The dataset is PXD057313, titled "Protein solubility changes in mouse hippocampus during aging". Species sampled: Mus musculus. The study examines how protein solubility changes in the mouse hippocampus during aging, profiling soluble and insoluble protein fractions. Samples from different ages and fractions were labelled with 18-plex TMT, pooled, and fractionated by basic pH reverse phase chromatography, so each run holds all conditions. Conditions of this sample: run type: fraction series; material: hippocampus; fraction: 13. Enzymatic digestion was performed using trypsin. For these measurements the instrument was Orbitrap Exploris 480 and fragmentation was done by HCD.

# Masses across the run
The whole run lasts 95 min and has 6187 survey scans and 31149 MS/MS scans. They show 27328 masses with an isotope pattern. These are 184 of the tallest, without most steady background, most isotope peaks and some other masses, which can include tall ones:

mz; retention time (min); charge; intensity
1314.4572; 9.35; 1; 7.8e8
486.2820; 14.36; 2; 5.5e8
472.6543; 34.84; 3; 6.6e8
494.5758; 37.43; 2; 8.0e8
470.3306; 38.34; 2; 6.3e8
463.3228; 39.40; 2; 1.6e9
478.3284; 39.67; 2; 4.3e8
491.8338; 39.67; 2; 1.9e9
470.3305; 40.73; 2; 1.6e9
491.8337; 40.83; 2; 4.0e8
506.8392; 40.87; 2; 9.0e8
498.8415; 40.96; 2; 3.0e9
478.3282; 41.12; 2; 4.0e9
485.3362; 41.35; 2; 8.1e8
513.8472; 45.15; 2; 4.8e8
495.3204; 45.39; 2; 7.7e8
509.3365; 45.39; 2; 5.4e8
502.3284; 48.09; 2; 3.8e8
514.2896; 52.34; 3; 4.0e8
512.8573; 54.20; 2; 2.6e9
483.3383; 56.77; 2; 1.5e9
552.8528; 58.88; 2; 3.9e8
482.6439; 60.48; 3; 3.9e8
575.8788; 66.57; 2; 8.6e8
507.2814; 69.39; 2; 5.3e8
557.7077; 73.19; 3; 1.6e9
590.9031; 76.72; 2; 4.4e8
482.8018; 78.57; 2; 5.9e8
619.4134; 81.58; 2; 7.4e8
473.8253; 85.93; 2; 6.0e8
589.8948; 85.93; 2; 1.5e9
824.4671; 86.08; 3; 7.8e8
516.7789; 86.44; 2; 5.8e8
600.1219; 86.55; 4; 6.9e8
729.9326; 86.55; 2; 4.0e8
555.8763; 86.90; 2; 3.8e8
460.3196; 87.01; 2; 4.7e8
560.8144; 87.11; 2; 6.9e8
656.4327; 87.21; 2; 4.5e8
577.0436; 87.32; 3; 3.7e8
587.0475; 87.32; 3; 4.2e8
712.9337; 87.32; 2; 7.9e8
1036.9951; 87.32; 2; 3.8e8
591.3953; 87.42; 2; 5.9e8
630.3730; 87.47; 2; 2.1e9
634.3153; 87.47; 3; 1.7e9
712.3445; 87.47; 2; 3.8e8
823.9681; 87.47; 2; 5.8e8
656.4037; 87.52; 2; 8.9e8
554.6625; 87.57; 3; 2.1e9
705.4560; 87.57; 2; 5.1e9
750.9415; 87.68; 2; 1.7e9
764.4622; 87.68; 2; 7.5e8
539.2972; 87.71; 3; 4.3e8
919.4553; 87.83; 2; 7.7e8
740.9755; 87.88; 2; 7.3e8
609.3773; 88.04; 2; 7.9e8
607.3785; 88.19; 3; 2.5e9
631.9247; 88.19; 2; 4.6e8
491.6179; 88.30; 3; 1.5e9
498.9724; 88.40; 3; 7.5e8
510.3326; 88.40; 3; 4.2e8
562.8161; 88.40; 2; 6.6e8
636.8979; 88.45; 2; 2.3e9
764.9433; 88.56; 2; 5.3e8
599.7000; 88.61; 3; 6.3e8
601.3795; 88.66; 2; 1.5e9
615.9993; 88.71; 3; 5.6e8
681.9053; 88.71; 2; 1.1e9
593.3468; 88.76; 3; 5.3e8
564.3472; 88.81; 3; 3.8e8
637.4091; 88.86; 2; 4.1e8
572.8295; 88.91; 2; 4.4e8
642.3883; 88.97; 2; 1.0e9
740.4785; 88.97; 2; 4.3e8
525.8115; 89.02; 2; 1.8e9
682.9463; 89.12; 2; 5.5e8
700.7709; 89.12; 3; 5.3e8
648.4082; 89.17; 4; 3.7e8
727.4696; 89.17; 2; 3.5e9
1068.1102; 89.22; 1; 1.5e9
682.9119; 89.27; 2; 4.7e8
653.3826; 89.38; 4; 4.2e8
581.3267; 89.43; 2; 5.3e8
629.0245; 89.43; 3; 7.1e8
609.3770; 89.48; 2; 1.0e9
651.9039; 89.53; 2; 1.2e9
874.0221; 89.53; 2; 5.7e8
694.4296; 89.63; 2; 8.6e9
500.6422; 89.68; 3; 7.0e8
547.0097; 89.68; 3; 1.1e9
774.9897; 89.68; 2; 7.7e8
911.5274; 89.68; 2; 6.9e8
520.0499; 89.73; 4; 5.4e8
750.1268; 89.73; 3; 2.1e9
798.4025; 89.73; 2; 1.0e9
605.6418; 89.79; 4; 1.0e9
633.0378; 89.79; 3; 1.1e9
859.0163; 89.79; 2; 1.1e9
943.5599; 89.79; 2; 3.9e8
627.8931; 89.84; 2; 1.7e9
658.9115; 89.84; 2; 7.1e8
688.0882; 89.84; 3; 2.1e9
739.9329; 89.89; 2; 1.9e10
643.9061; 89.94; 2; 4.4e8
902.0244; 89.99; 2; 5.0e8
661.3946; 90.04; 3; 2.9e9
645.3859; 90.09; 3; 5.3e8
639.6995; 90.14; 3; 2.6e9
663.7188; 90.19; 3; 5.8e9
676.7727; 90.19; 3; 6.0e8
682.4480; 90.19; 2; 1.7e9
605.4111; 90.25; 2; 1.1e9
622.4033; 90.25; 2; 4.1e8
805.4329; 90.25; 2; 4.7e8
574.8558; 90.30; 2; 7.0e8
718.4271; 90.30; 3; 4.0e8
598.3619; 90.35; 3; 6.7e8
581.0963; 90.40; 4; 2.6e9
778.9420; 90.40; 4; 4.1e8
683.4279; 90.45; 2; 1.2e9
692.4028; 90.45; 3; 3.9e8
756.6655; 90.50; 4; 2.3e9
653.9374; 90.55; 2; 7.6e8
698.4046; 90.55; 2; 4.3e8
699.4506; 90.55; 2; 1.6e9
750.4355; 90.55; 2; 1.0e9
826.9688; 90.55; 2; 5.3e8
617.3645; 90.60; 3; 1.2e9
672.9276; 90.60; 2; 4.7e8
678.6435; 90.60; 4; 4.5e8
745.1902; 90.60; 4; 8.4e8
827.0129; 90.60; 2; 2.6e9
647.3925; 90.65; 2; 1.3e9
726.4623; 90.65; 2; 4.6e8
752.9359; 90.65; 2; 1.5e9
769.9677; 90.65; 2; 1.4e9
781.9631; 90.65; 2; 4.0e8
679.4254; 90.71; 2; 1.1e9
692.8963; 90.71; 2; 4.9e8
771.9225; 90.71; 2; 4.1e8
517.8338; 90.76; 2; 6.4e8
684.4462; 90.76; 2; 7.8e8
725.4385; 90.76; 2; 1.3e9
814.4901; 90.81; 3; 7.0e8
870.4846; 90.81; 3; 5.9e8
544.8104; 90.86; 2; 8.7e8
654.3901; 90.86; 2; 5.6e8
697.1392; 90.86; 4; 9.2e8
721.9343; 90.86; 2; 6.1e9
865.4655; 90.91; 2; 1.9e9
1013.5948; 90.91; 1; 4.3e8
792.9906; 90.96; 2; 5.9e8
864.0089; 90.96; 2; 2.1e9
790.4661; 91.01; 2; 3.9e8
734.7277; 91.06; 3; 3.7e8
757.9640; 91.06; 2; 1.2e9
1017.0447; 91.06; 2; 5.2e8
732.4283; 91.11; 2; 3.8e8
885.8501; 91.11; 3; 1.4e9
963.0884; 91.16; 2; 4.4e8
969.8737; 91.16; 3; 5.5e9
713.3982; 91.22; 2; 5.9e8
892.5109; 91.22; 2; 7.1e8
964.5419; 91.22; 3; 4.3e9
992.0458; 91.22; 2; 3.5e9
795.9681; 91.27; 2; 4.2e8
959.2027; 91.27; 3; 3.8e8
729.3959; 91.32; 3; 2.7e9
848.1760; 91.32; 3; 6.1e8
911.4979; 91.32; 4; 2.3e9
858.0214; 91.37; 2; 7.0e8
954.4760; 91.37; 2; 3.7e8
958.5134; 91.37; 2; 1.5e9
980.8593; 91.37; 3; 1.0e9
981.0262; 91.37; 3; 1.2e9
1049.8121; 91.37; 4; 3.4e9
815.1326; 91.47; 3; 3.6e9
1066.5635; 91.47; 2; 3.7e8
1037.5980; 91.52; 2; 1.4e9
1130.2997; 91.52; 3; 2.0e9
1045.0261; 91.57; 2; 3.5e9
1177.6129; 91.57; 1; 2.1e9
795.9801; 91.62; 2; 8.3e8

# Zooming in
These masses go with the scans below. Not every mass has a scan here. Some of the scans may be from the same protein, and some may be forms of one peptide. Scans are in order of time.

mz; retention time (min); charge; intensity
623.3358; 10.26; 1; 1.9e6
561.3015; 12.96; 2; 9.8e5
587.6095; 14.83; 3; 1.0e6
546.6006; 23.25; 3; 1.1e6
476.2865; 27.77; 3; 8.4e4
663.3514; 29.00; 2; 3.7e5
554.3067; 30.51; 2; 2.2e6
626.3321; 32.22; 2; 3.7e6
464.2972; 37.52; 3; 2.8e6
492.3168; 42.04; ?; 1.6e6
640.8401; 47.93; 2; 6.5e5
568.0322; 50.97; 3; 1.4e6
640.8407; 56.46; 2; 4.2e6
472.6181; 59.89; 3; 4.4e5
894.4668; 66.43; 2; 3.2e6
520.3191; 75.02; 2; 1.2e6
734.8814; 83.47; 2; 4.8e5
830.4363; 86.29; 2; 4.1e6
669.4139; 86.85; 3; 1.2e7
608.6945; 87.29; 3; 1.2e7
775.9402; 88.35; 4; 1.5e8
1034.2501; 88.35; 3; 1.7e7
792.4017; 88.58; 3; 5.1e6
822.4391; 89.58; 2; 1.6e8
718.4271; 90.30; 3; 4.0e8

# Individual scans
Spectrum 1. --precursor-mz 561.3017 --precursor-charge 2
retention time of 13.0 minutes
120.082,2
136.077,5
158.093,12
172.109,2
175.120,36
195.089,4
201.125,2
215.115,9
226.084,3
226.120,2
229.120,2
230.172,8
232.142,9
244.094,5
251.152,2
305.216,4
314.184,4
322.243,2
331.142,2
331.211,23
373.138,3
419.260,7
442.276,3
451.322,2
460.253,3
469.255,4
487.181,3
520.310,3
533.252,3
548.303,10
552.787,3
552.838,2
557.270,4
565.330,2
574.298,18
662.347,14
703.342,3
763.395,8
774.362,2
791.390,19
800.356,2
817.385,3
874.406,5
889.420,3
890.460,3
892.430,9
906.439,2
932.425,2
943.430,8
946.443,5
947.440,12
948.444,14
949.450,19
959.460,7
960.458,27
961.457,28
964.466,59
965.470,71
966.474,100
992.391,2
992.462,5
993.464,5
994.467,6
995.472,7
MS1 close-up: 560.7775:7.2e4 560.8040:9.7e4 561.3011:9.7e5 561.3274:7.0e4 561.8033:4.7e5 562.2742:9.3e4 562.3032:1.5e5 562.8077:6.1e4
Fragment ions: 175.120: y_1, 232.142: y_2, 331.211: y_3, 460.253: y_4, 574.298: y_5, 703.342: y_6, 419.260: b_1, 548.303: b_2, 662.347: b_3, 791.390: b_4, 890.460: b_5, 158.093: y_1-NH3, 215.115: y_2-NH3, 314.184: y_3-NH3, 557.270: y_5-NH3, 774.362: b_4-NH3, 520.310: a_2, 763.395: a_4, 552.787: precursor-NH3++, 373.138: internal ENE, 305.216: tag ion
Match: (+304.21)-NENEVGR 0.99
Protein: GDP-mannose 4,6 dehydratase (Gmds, Q8K0C9)

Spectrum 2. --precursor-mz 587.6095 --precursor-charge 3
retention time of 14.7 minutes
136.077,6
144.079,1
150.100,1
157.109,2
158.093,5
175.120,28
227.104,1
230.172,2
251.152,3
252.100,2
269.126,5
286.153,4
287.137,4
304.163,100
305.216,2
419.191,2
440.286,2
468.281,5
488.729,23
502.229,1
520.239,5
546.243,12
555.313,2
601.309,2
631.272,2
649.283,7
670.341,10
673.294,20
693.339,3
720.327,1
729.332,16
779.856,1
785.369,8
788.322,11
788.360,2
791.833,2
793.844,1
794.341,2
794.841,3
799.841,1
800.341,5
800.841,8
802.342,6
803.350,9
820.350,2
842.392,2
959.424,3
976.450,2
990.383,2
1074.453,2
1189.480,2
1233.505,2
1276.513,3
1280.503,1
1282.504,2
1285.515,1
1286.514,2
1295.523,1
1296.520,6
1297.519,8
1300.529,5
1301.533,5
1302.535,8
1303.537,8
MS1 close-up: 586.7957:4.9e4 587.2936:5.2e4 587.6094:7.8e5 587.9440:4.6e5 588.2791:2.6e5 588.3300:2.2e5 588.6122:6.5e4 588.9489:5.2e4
Fragment ions: 175.120: y_1, 304.163: y_2, 419.191: y_3, 520.239: y_4, 649.283: y_5, 976.450: y_8, 488.729: y_8++, 546.243: y_9++, 468.281: b_1, 555.313: b_2, 670.341: b_3, 785.369: b_4, 842.392: b_5, 729.332: b_10++, 157.109: y_1-H2O, 158.093: y_1-NH3, 286.153: y_2-H2O, 287.137: y_2-NH3, 502.229: y_4-H2O, 631.272: y_5-H2O, 788.360: y_6-NH3, 959.424: y_8-NH3, 1074.453: y_9-NH3, 1189.480: y_10-NH3, 1276.513: y_11-NH3, 720.327: b_10-H2O++, 440.286: a_1, 136.077: imm(Y), 305.216: tag ion
Match: (+304.21)-YSDDGNRETDER 0.99
Protein: RAB11-binding protein RELCH (Relch, Q148V7)

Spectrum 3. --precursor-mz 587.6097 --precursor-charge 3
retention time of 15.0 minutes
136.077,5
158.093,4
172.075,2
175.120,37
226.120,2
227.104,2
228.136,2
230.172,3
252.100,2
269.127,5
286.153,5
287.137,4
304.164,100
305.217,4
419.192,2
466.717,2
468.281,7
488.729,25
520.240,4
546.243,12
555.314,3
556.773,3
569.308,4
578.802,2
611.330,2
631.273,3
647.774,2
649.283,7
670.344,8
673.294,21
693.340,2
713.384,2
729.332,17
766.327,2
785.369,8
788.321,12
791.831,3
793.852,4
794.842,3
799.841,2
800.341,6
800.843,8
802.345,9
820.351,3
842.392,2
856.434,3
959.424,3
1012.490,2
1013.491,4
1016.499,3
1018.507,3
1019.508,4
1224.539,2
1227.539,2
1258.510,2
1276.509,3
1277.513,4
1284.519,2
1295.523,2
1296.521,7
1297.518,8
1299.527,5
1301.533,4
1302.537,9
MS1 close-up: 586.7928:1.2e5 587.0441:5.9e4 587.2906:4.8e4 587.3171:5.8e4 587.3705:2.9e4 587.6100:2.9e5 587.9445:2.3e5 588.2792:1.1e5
Same precursor as scan 2 and at about the same time. Shared peaks include scan 2's b_10++, y_1, y_2, y_3, y_4, y_5, y_8++ and y_9++.
Fragment ions: 175.120: y_1, 304.164: y_2, 419.192: y_3, 520.240: y_4, 649.283: y_5, 488.729: y_8++, 546.243: y_9++, 468.281: b_1, 555.314: b_2, 670.344: b_3, 785.369: b_4, 842.392: b_5, 556.773: b_7++, 729.332: b_10++, 793.852: b_11++, 158.093: y_1-NH3, 286.153: y_2-H2O, 287.137: y_2-NH3, 631.273: y_5-H2O, 959.424: y_8-NH3, 1276.509: y_11-NH3, 172.075: internal GN, 136.077: imm(Y), 305.217: tag ion, 1277.513: y_11-NH3 isotope
Match: (+304.21)-YSDDGNRETDER 0.99
Protein: RAB11-binding protein RELCH (Relch, Q148V7)

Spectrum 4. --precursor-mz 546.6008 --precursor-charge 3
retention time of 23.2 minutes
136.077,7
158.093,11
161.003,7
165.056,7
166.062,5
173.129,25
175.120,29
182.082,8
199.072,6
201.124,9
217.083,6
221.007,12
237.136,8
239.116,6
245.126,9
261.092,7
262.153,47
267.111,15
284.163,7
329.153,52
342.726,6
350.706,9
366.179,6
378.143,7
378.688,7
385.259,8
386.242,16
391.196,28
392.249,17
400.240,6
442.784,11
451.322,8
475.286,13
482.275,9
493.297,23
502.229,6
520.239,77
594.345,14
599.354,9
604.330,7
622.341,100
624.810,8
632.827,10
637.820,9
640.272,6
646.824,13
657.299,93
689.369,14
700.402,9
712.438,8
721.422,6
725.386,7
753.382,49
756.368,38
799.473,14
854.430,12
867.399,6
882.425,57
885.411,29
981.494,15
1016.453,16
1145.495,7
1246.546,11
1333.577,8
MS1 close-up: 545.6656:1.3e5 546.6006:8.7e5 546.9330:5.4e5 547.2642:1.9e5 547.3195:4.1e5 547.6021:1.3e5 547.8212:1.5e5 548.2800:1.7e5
Fragment ions: 175.120: y_1, 262.153: y_2, 391.196: y_3, 520.239: y_4, 657.299: y_5, 329.153: y_5++, 756.368: y_6, 378.688: y_6++, 885.411: y_7, 1016.453: y_8, 1145.495: y_9, 1246.546: y_10, 392.249: b_1, 493.297: b_2, 622.341: b_3, 753.382: b_4, 882.425: b_5, 981.494: b_6, 158.093: y_1-NH3, 245.126: y_2-NH3, 502.229: y_4-H2O, 640.272: y_5-NH3, 867.399: y_7-H2O, 475.286: b_2-H2O, 604.330: b_3-H2O, 594.345: a_3, 725.386: a_4, 854.430: a_5, 199.072: internal ES-H2O, 217.083: internal ES, 237.136: internal VH, 239.116: internal HE-CO, 261.092: internal EM, 267.111: internal HE, 366.179: internal EVH
Match: (+304.21)-STEMEVHEESR 0.99
Protein: Phosphatase and actin regulator (Phactr2, Q91VK6)

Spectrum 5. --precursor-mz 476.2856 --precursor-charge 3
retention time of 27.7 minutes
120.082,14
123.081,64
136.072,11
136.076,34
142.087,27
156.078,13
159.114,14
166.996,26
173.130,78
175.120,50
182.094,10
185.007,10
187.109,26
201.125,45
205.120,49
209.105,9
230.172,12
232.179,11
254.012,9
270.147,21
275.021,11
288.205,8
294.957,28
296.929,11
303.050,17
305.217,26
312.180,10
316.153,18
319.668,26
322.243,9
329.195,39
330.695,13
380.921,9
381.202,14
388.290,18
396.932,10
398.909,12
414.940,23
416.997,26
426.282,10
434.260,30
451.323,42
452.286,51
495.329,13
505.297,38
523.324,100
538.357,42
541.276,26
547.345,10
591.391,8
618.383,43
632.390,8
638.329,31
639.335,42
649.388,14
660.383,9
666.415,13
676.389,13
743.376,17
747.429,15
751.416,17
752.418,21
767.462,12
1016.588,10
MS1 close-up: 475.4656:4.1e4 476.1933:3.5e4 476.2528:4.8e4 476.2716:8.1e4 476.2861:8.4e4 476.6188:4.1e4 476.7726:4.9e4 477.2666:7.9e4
Fragment ions: 451.323: y_1, 538.357: y_2, 666.415: y_3, 767.462: y_4, 452.286: b_1, 523.324: b_2, 660.383: b_3, 330.695: b_3++, 649.388: y_3-NH3, 495.329: a_2, 632.390: a_3, 120.082: imm(F), 305.217: tag ion
Match: (+304.21)-FAHTQSK(+304.21) 0.99
Protein: Complement component C8 beta chain (C8b, Q8BH35)

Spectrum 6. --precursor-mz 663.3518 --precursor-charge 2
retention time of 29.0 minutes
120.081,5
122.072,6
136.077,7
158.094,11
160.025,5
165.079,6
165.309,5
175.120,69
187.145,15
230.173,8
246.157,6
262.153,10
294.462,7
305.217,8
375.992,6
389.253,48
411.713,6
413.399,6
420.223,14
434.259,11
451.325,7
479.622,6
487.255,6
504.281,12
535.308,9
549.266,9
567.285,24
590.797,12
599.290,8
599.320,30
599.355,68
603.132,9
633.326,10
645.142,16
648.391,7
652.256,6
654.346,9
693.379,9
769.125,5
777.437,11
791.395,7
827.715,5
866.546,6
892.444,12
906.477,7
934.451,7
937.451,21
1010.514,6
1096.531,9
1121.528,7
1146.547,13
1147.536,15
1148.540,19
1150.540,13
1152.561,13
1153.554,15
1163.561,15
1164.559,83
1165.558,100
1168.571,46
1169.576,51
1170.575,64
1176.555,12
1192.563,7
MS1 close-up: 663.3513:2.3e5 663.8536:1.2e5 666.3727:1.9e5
Fragment ions: 175.120: y_1, 262.153: y_2, 420.223: y_4, 549.266: y_5, 791.395: y_7, 892.444: y_8, 434.259: b_1, 535.308: b_2, 648.391: b_3, 777.437: b_4, 906.477: b_5, 158.094: y_1-NH3, 654.346: precursor-H2O++, 305.217: tag ion
Match: (+304.21)-ETLEEGTSR 0.99
Protein: DNA excision repair protein ERCC-5 (Ercc5, P35689)

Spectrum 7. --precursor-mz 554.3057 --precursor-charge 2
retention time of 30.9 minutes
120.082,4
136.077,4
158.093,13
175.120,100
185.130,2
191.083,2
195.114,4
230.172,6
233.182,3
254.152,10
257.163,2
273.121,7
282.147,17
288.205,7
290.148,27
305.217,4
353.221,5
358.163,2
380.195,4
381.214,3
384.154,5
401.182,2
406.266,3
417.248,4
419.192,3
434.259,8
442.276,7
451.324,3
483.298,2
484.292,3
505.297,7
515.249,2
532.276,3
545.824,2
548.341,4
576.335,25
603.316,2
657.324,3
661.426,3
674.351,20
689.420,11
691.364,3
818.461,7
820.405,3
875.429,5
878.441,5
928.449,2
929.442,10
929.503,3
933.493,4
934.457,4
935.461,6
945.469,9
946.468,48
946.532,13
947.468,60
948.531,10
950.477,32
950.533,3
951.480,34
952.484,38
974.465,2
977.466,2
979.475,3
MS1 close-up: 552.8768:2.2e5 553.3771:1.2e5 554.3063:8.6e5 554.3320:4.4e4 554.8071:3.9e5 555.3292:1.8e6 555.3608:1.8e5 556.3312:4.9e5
Fragment ions: 175.120: y_1, 290.148: y_2, 419.192: y_3, 532.276: y_4, 603.316: y_5, 674.351: y_6, 434.259: b_1, 505.297: b_2, 576.335: b_3, 689.420: b_4, 818.461: b_5, 933.493: b_6, 158.093: y_1-NH3, 273.121: y_2-NH3, 401.182: y_3-H2O, 515.249: y_4-NH3, 657.324: y_6-NH3, 406.266: a_1, 548.341: a_3, 661.426: a_4, 358.163: internal LED, 305.217: tag ion
Match: (+304.21)-EAALEDR 0.98
Protein: Poly(A)-specific ribonuclease PARN (Parn, Q8VDG3)

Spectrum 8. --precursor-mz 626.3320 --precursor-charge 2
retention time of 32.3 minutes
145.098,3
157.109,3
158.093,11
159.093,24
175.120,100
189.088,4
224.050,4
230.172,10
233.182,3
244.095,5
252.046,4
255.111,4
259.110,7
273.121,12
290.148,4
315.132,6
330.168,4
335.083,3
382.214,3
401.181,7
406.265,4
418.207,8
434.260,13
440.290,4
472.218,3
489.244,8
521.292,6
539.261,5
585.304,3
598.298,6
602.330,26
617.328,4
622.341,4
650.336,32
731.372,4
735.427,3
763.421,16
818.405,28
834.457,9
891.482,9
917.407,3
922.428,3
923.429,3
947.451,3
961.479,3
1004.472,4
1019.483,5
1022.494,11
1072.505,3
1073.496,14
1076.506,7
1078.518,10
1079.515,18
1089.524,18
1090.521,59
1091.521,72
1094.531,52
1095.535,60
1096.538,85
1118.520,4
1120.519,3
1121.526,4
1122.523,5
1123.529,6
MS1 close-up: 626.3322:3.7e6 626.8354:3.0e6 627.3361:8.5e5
Fragment ions: 175.120: y_1, 290.148: y_2, 418.207: y_4, 489.244: y_5, 602.330: y_6, 731.372: y_7, 818.405: y_8, 434.260: b_1, 521.292: b_2, 650.336: b_3, 763.421: b_4, 834.457: b_5, 891.482: b_6, 157.109: y_1-H2O, 158.093: y_1-NH3, 273.121: y_2-NH3, 401.181: y_4-NH3, 472.218: y_5-NH3, 585.304: y_6-NH3, 406.265: a_1, 622.341: a_3, 735.427: a_4, 617.328: precursor-H2O++, 244.095: internal GAD, 315.132: internal AGAD, 330.168: internal SEL
Match: (+304.21)-ESELAGADR 0.99
Protein: Proenkephalin-B (Pdyn, O35417)

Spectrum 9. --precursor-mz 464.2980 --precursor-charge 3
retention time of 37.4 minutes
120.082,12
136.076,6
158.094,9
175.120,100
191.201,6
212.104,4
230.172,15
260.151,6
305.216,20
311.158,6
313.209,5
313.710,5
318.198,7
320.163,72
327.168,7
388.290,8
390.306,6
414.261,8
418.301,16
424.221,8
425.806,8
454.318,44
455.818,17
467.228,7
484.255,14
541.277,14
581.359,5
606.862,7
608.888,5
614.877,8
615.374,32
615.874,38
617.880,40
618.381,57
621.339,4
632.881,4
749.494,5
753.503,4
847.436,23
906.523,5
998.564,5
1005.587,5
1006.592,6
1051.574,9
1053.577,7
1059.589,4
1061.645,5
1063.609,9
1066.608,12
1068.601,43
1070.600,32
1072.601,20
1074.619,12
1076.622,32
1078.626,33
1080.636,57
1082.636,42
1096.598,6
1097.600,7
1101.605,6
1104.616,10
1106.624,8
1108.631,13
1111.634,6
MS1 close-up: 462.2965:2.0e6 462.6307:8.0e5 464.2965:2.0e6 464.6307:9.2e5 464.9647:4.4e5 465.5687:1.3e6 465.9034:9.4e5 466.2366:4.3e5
Fragment ions: 175.120: y_1, 484.255: y_4, 541.277: y_5, 418.301: b_1, 425.806: b_2++, 454.318: b_3++, 608.888: b_6++, 158.094: y_1-NH3, 467.228: y_4-NH3, 390.306: a_1, 305.216: tag ion
Match: (+304.21)-LK(+304.21)GPPDR 0.90
Protein: Plexin-D1 (Plxnd1, Q3UH93)

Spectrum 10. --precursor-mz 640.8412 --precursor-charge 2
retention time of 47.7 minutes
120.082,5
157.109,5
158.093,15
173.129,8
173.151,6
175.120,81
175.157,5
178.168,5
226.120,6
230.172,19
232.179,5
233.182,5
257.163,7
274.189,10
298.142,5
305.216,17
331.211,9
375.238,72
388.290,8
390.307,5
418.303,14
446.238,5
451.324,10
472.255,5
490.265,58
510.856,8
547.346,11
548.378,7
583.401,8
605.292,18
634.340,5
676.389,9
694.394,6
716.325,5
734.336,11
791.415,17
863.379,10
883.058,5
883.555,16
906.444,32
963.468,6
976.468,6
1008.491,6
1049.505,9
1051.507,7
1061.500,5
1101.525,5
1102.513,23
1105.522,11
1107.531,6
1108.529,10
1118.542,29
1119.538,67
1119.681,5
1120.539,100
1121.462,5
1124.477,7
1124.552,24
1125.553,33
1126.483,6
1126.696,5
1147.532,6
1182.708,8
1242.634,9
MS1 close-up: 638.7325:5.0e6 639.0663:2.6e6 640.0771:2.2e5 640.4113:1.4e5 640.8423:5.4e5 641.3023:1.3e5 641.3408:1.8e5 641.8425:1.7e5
Fragment ions: 175.120: y_1, 274.189: y_2, 375.238: y_3, 490.265: y_4, 605.292: y_5, 734.336: y_6, 863.379: y_7, 418.303: b_1, 547.346: b_2, 676.389: b_3, 791.415: b_4, 906.444: b_5, 157.109: y_1-H2O, 158.093: y_1-NH3, 257.163: y_2-NH3, 472.255: y_4-H2O, 716.325: y_6-H2O, 390.307: a_1, 305.216: tag ion
Match: (+304.21)-LEEDDTVR 0.98
Protein: PDCD10 and GCKIII kinases-associated protein 1 (Pgcka1, Q99K99)

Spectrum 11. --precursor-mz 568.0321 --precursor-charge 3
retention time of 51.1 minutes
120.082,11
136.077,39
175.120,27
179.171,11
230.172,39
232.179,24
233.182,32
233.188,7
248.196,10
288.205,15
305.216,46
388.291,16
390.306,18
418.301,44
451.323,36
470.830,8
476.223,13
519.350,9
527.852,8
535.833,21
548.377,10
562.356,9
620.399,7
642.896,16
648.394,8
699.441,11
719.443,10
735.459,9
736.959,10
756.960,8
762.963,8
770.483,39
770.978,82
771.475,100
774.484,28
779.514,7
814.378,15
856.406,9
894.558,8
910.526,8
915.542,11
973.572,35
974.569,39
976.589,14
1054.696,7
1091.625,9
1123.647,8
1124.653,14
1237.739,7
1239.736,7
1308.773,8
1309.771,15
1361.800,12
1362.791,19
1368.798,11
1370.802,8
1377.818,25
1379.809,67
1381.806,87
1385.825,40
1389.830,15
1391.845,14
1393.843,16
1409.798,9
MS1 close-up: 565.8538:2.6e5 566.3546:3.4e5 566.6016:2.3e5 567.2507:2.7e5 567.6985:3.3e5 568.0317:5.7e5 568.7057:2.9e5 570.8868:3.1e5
Fragment ions: 451.323: y_1, 470.830: y_3++, 1054.696: y_4, 527.852: y_4++, 642.896: y_6++, 418.301: b_1, 519.350: b_2, 648.394: b_3, 390.306: a_1, 620.399: a_3, 562.356: precursor-NH3+++, 305.216: tag ion
Match: (+304.21)-ITENGK(+304.21)K(+304.21) 0.90
Protein: Rho GTPase-activating protein 12 (Arhgap12, Q8C0D4)

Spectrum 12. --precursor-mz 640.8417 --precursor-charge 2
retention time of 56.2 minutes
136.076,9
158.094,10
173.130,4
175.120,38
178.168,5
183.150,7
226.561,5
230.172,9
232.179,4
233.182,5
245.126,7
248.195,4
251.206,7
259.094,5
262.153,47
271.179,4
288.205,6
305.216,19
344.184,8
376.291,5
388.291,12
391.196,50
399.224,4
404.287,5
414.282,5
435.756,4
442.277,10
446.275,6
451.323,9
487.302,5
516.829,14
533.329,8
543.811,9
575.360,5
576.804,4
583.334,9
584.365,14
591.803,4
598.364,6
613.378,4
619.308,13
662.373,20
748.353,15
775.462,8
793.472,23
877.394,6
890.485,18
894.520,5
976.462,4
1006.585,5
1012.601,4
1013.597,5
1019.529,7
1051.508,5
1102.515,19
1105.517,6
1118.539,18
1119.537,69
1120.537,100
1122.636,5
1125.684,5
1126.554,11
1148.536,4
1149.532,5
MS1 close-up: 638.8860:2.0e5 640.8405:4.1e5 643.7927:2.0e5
Fragment ions: 175.120: y_1, 262.153: y_2, 391.196: y_3, 619.308: y_5, 748.353: y_6, 877.394: y_7, 404.287: b_1, 533.329: b_2, 662.373: b_3, 775.462: b_4, 890.485: b_5, 1019.529: b_6, 158.094: y_1-NH3, 245.126: y_2-NH3, 376.291: a_1, 305.216: tag ion
Match: (+304.21)-VEELDESR 0.99
Protein: Serine/threonine-protein kinase NLK (Nlk, O54949)

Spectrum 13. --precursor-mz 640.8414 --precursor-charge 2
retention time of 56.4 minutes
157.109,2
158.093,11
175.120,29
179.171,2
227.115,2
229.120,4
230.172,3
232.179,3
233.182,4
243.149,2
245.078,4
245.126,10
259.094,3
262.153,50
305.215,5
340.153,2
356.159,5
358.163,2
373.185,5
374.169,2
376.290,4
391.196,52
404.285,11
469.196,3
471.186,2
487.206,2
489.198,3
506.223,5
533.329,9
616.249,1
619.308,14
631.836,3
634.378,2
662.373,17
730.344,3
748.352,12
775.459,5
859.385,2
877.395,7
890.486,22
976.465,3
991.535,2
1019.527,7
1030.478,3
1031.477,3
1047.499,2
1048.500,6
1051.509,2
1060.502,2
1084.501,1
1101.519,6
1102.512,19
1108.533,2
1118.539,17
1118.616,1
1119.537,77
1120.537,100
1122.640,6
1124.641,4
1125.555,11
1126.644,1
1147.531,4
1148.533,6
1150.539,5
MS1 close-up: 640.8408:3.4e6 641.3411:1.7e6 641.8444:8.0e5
The same precursor as scan 12 and at about the same time. The peaks in common include scan 12's b_5, b_6, y_1, y_2, y_3, y_5, y_6 and y_7.
Fragment ions: 175.120: y_1, 262.153: y_2, 391.196: y_3, 506.223: y_4, 619.308: y_5, 748.352: y_6, 877.395: y_7, 404.285: b_1, 533.329: b_2, 662.373: b_3, 775.459: b_4, 890.486: b_5, 1019.527: b_6, 157.109: y_1-H2O, 158.093: y_1-NH3, 245.126: y_2-NH3, 373.185: y_3-H2O, 374.169: y_3-NH3, 489.198: y_4-NH3, 730.344: y_6-H2O, 859.385: y_7-H2O, 376.290: a_1, 634.378: a_3, 991.535: a_6, 631.836: precursor-H2O++, 229.120: internal LD, 245.078: internal DE, 259.094: internal EE, 340.153: internal ELD-H2O, 358.163: internal ELD, 487.206: internal EELD, 305.215: tag ion
Match: (+304.21)-VEELDESR 0.99
Protein: Serine/threonine-protein kinase NLK (Nlk, O54949)

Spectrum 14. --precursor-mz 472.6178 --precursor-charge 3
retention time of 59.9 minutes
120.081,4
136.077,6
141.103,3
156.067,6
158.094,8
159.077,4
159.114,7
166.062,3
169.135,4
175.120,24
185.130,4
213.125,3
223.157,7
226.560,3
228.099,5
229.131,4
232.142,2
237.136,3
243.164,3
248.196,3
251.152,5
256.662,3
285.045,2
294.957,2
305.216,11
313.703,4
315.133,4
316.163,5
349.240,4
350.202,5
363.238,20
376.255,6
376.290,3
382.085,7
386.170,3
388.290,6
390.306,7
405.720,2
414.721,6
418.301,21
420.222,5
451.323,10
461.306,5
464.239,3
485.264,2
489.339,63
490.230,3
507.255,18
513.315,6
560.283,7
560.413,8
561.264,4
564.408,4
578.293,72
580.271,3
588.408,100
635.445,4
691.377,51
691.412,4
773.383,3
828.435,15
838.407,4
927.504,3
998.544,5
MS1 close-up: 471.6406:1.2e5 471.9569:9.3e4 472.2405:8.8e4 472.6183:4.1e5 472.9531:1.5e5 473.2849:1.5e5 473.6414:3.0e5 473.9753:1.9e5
Fragment ions: 175.120: y_1, 420.222: y_4, 507.255: y_5, 578.293: y_6, 691.377: y_7, 828.435: y_8, 414.721: y_8++, 927.504: y_9, 998.544: y_10, 418.301: b_1, 489.339: b_2, 588.408: b_3, 363.238: b_4++, 158.094: y_1-NH3, 229.131: y_2-NH3, 316.163: y_3-NH3, 490.230: y_5-NH3, 560.283: y_6-H2O, 561.264: y_6-NH3, 405.720: y_8-H2O++, 390.306: a_1, 560.413: a_3, 159.077: internal AS, 185.130: internal LA, 223.157: internal HL-CO, 237.136: internal VH, 251.152: internal HL, 305.216: tag ion
Match: (+304.21)-LAVHLASSSAR 0.99
Protein: Ubiquitin carboxyl-terminal hydrolase 20 (Usp20, Q8C6M1)

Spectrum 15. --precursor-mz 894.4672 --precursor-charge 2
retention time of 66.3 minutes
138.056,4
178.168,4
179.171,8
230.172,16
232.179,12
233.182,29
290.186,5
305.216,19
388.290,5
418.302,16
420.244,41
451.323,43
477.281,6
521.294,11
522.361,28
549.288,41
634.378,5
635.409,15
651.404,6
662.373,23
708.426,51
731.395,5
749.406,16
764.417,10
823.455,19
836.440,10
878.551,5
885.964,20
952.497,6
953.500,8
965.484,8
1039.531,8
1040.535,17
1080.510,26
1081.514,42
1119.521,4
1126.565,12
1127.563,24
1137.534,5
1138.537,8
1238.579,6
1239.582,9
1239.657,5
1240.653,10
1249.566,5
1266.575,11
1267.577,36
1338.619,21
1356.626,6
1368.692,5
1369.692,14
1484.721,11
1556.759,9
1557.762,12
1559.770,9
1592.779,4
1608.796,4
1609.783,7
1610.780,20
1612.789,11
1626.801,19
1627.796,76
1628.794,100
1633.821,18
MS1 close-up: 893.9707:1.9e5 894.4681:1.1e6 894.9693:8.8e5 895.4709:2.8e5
Fragment ions: 451.323: y_1, 522.361: y_2, 651.404: y_3, 708.426: y_4, 823.455: y_5, 952.497: y_6, 1039.531: y_7, 1126.565: y_8, 1239.657: y_9, 1368.692: y_10, 420.244: b_1, 549.288: b_2, 662.373: b_3, 749.406: b_4, 836.440: b_5, 965.484: b_6, 1080.510: b_7, 1137.534: b_8, 1266.575: b_9, 731.395: b_4-H2O, 1119.521: b_8-H2O, 521.294: a_2, 634.378: a_3, 1238.579: a_9, 305.216: tag ion
Match: (+304.21)-DELSSEDGEAK(+304.21) 0.99
Protein: Ribosome quality control complex subunit NEMF (Nemf, Q8CCP0)

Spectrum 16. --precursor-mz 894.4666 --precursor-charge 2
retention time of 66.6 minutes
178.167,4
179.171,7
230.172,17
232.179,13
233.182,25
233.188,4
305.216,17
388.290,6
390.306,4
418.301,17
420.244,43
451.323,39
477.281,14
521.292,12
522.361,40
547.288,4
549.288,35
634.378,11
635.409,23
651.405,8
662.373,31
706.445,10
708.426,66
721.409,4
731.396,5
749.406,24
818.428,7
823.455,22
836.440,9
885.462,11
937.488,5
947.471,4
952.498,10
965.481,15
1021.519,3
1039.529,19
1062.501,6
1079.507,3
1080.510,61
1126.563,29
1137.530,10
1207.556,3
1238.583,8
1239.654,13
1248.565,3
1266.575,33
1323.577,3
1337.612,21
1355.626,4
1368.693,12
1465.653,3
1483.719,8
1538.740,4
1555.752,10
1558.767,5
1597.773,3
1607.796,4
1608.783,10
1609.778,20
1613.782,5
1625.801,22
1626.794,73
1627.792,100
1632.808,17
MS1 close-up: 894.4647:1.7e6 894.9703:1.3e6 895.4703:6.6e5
The same precursor as scan 15 and at about the same time. Shared peaks include that scan's y_3, y_4, y_5, y_6, y_7, y_8, y_9 and y_10.
Fragment ions: 451.323: y_1, 522.361: y_2, 651.405: y_3, 708.426: y_4, 823.455: y_5, 952.498: y_6, 1039.529: y_7, 1126.563: y_8, 1239.654: y_9, 1368.693: y_10, 420.244: b_1, 549.288: b_2, 662.373: b_3, 749.406: b_4, 836.440: b_5, 965.481: b_6, 1080.510: b_7, 1137.530: b_8, 1266.575: b_9, 1337.612: b_10, 1021.519: y_7-H2O, 731.396: b_4-H2O, 818.428: b_5-H2O, 947.471: b_6-H2O, 1062.501: b_7-H2O, 1248.565: b_9-H2O, 521.292: a_2, 634.378: a_3, 721.409: a_4, 937.488: a_6, 1238.583: a_9, 885.462: precursor-H2O++, 305.216: tag ion
Match: (+304.21)-DELSSEDGEAK(+304.21) 0.99
Protein: Ribosome quality control complex subunit NEMF (Nemf, Q8CCP0)

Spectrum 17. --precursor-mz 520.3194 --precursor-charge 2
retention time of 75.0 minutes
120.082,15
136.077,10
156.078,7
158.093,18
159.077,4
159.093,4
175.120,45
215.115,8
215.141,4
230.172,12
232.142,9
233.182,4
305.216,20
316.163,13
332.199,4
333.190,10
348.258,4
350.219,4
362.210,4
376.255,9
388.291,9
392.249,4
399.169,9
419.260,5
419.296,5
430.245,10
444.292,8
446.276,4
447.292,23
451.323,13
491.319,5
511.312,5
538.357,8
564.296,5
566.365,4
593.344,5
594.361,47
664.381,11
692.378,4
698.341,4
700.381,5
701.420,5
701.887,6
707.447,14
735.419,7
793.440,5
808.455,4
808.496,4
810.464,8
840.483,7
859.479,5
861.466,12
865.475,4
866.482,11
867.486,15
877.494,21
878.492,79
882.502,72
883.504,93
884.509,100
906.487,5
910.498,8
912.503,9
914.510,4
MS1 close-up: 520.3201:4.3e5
Fragment ions: 175.120: y_1, 232.142: y_2, 333.190: y_3, 446.276: y_4, 593.344: y_5, 664.381: y_6, 376.255: b_1, 447.292: b_2, 594.361: b_3, 707.447: b_4, 808.496: b_5, 158.093: y_1-NH3, 215.115: y_2-NH3, 316.163: y_3-NH3, 348.258: a_1, 419.296: a_2, 566.365: a_3, 511.312: precursor-H2O++, 332.199: internal AFL, 362.210: internal FLT, 120.082: imm(F), 305.216: tag ion
Match: (+304.21)-AAFLTGR 0.99
Protein: Steryl-sulfatase (Sts, P50427)

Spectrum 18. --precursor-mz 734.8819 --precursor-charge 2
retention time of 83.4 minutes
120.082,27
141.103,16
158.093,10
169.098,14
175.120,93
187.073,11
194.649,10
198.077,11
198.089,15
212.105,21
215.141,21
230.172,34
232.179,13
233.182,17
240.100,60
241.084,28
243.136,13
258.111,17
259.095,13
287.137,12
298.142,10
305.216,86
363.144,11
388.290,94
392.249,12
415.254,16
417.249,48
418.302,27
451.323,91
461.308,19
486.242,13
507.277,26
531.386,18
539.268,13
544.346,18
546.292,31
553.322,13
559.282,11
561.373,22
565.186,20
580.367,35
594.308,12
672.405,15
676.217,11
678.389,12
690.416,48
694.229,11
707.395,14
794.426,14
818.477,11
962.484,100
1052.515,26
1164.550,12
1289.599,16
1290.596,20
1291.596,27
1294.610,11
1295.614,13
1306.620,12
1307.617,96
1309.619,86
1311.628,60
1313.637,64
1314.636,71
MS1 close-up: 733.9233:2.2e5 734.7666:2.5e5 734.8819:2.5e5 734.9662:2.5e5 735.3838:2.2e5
Fragment ions: 175.120: y_1, 417.249: y_3, 546.292: y_4, 962.484: y_8, 392.249: b_1, 507.277: b_2, 594.308: b_3, 707.395: b_4, 794.426: b_5, 1052.515: b_7, 158.093: y_1-NH3, 287.137: y_2-NH3, 305.216: tag ion
Match: (+304.21)-SDSISEELER 0.99
Protein: KAT8 regulatory NSL complex subunit 1 (Kansl1, Q80TG1)

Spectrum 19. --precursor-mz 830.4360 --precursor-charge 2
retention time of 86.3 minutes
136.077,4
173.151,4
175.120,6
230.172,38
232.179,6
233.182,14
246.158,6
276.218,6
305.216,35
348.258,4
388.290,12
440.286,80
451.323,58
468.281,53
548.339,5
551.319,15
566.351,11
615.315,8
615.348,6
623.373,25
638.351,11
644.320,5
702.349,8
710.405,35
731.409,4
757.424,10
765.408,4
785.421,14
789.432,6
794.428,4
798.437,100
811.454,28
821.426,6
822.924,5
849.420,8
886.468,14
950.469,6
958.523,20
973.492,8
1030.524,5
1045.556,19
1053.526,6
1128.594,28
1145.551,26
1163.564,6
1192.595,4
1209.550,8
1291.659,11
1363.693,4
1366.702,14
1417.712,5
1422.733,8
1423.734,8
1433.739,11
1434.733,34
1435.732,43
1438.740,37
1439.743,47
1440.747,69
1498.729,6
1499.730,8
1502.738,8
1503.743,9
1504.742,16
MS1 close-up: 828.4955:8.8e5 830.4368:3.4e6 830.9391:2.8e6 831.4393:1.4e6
Fragment ions: 451.323: y_1, 566.351: y_2, 623.373: y_3, 710.405: y_4, 811.454: y_5, 958.523: y_6, 1045.556: y_7, 1192.595: y_8, 468.281: b_1, 615.315: b_2, 702.349: b_3, 849.420: b_4, 950.469: b_5, 1209.550: b_8, 548.339: y_2-H2O, 794.428: y_5-NH3, 1128.594: y_8-CH4SO, 551.319: b_2-CH4SO, 638.351: b_3-CH4SO, 785.421: b_4-CH4SO, 886.468: b_5-CH4SO, 1030.524: b_7-CH4SO, 1145.551: b_8-CH4SO, 440.286: a_1, 798.437: precursor-CH4SO++, 821.426: precursor-H2O++, 136.077: imm(Y), 305.216: tag ion
Match: (+304.21)-YM(+15.99)SFTSGDK(+304.21) 0.99
Protein: Serine/threonine-protein kinase PAK 3 (Pak3, Q61036)

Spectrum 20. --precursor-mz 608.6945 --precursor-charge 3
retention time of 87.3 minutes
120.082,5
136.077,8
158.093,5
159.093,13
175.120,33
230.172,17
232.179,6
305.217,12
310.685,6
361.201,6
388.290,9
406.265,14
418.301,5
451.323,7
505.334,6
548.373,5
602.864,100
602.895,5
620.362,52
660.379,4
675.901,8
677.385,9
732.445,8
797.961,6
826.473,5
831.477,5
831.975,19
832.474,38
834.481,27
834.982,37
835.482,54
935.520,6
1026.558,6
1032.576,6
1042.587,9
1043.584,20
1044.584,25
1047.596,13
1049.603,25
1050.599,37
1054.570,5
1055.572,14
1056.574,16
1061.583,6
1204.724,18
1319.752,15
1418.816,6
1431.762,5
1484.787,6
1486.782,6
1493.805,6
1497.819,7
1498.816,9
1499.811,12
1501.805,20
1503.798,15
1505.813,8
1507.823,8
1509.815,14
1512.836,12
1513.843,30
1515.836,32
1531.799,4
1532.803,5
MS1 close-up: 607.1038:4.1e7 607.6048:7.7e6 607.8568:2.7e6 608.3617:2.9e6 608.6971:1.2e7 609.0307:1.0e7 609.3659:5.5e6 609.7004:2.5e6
Fragment ions: 175.120: y_1, 361.201: y_2, 1204.724: y_8, 602.864: y_8++, 1319.752: y_9, 660.379: y_9++, 1418.816: y_10, 406.265: b_1, 505.334: b_2, 620.362: b_3, 677.385: b_4, 675.901: b_8++, 732.445: b_9++, 158.093: y_1-NH3, 159.093: imm(W), 305.217: tag ion
Match: (+304.21)-TVDGPSGK(+304.21)LWR 0.98
Protein: Glyceraldehyde-3-phosphate dehydrogenase (Gapdh, P16858)

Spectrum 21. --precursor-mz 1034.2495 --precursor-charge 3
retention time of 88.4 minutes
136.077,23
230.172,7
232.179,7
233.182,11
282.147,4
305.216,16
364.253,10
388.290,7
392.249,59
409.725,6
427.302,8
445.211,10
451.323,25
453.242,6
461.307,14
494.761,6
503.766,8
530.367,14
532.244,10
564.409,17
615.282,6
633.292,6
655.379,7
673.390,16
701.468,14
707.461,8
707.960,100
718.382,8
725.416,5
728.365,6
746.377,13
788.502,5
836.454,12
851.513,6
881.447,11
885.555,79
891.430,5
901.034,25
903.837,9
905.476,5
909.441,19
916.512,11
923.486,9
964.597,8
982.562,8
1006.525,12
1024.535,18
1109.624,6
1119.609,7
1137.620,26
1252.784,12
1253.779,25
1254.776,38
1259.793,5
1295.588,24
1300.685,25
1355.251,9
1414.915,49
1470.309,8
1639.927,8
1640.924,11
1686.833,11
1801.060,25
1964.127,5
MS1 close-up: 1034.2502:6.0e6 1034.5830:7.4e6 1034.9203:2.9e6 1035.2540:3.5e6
Fragment ions: 451.323: y_1, 564.409: y_2, 701.468: y_3, 788.502: y_4, 885.555: y_5, 1414.915: y_7, 707.960: y_7++, 1801.060: y_11, 901.034: y_11++, 1964.127: y_12, 982.562: y_12++, 1355.251: y_19++, 903.837: y_19+++, 392.249: b_1, 673.390: b_4, 836.454: b_5, 923.486: b_6, 1024.535: b_7, 1137.620: b_8, 1300.685: b_9, 1686.833: b_13, 655.379: b_4-H2O, 905.476: b_6-H2O, 1006.525: b_7-H2O, 1119.609: b_8-H2O, 364.253: a_1, 461.307: a_2, 1109.624: a_8, 282.147: internal PPS, 445.211: internal PPSY, 530.367: internal PK(+304.21), 532.244: internal PPSYS, 633.292: internal PPSYST, 851.513: internal PK(+304.21)PSH, 916.512: internal PSSDPK(+304.21), 964.597: internal PK(+304.21)PSHL, 136.077: imm(Y), 305.216: tag ion
Match: (+304.21)-SPPSYSTLYPSSDPK(+304.21)PSHLK(+304.21) 0.99
Protein: Synaptopodin (Synpo, Q8CC35)

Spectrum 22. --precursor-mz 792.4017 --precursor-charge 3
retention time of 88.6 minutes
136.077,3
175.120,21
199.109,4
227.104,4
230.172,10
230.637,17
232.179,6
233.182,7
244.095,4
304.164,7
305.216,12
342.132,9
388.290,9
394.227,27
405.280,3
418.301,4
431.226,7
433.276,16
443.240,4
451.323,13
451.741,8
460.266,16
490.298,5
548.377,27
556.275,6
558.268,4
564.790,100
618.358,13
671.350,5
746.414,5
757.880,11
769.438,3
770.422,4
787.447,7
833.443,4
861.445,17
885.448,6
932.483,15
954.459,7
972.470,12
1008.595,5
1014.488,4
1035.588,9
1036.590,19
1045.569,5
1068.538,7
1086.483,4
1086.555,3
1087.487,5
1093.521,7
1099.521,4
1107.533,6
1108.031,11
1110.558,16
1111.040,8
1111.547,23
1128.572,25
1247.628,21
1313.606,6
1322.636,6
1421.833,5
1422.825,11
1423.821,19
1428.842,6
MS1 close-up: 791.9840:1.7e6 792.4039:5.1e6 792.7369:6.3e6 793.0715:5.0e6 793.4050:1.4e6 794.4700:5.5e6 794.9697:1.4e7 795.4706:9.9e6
Fragment ions: 175.120: y_1, 304.164: y_2, 460.266: y_3, 230.637: y_3++, 787.447: y_6, 394.227: y_6++, 451.741: y_7++, 1128.572: y_9, 564.790: y_9++, 757.880: y_13++, 433.276: b_1, 490.298: b_2, 618.358: b_3, 746.414: b_4, 861.445: b_5, 932.483: b_6, 1045.569: b_7, 1247.628: b_9, 443.240: y_3-NH3, 558.268: y_4-NH3, 671.350: y_5-NH3, 769.438: y_6-H2O, 770.422: y_6-NH3, 885.448: y_7-NH3, 1014.488: y_8-NH3, 1110.558: y_9-H2O, 1111.547: y_9-NH3, 556.275: y_9-NH3++, 1313.606: y_11-NH3, 405.280: a_1, 199.109: internal PE-CO, 227.104: internal PE, 244.095: internal QD, 342.132: internal DPE, 305.216: tag ion
Match: (+304.21)-QGQQDALSDPEDVLDRER 0.99
Protein: Zinc finger RNA binding protein 2 (Zfr2, E9Q5M4)

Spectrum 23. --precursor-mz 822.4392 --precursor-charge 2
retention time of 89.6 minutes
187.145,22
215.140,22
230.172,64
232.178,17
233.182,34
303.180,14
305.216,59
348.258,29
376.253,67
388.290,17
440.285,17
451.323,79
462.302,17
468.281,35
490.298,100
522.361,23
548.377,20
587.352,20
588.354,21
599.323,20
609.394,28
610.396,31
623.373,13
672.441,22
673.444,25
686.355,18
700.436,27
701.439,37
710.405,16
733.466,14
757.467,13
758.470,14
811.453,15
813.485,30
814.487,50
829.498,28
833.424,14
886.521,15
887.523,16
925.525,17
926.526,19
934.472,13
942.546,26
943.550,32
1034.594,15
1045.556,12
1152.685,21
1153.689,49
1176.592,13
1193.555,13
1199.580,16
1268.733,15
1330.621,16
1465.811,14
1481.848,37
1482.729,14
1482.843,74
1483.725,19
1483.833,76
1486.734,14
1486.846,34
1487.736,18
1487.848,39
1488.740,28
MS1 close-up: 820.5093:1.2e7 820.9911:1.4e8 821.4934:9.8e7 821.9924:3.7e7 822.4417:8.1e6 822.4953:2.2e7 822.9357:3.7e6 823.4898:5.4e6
Compared with scan 19, this peptide measures about 15.99 Da lighter. Shared peaks include that scan's b_1, y_1, y_3, y_4, y_5 and y_7. Moved by the same mass: that scan's b_2 to 599.323, b_3 to 686.355, b_4 to 833.424, b_5 to 934.472, b_8 to 1193.555.
Fragment ions: 451.323: y_1, 623.373: y_3, 710.405: y_4, 811.453: y_5, 1045.556: y_7, 1176.592: y_8, 468.281: b_1, 599.323: b_2, 686.355: b_3, 833.424: b_4, 934.472: b_5, 1193.555: b_8, 440.285: a_1, 305.216: tag ion
Match: (+304.21)-YMSFTSGDK(+304.21) 0.99
Protein: Serine/threonine-protein kinase PAK 3 (Pak3, Q61036)

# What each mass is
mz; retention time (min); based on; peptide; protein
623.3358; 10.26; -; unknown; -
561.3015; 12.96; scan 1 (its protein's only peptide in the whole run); (+304.21)-NENEVGR; Gmds (rests on one peptide)
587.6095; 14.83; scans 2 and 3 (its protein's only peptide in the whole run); (+304.21)-YSDDGNRETDER; Relch (rests on one peptide)
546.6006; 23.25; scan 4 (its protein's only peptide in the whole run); (+304.21)-STEMEVHEESR; Phactr2 (rests on one peptide)
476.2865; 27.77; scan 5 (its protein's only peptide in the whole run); (+304.21)-FAHTQSK(+304.21); C8b (rests on one peptide)
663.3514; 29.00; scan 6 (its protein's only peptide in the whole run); (+304.21)-ETLEEGTSR; Ercc5 (rests on one peptide)
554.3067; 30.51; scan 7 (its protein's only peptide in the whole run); (+304.21)-EAALEDR; Parn (rests on one peptide)
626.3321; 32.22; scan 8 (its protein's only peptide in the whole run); (+304.21)-ESELAGADR; Pdyn (rests on one peptide)
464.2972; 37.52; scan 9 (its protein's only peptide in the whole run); (+304.21)-LK(+304.21)GPPDR; Plxnd1 (rests on one peptide)
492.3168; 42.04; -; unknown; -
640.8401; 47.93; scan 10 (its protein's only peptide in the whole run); (+304.21)-LEEDDTVR; Pgcka1 (rests on one peptide)
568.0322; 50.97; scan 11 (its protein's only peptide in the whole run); (+304.21)-ITENGK(+304.21)K(+304.21); Arhgap12 (rests on one peptide)
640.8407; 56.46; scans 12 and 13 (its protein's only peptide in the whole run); (+304.21)-VEELDESR; Nlk (rests on one peptide)
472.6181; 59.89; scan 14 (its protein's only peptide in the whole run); (+304.21)-LAVHLASSSAR; Usp20 (rests on one peptide)
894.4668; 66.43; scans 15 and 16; (+304.21)-DELSSEDGEAK(+304.21); Nemf
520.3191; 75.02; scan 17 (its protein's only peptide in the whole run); (+304.21)-AAFLTGR; Sts (rests on one peptide)
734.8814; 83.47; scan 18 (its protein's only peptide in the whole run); (+304.21)-SDSISEELER; Kansl1 (rests on one peptide)
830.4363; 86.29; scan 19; (+304.21)-YM(+15.99)SFTSGDK(+304.21); Pak3
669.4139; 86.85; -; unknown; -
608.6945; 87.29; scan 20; (+304.21)-TVDGPSGK(+304.21)LWR; Gapdh
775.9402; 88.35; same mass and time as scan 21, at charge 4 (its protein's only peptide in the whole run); (+304.21)-SPPSYSTLYPSSDPK(+304.21)PSHLK(+304.21); Synpo (rests on one peptide)
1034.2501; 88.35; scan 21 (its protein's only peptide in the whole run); (+304.21)-SPPSYSTLYPSSDPK(+304.21)PSHLK(+304.21); Synpo (rests on one peptide)
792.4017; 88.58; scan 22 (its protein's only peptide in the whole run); (+304.21)-QGQQDALSDPEDVLDRER; Zfr2 (rests on one peptide)
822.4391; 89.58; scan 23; (+304.21)-YMSFTSGDK(+304.21); Pak3
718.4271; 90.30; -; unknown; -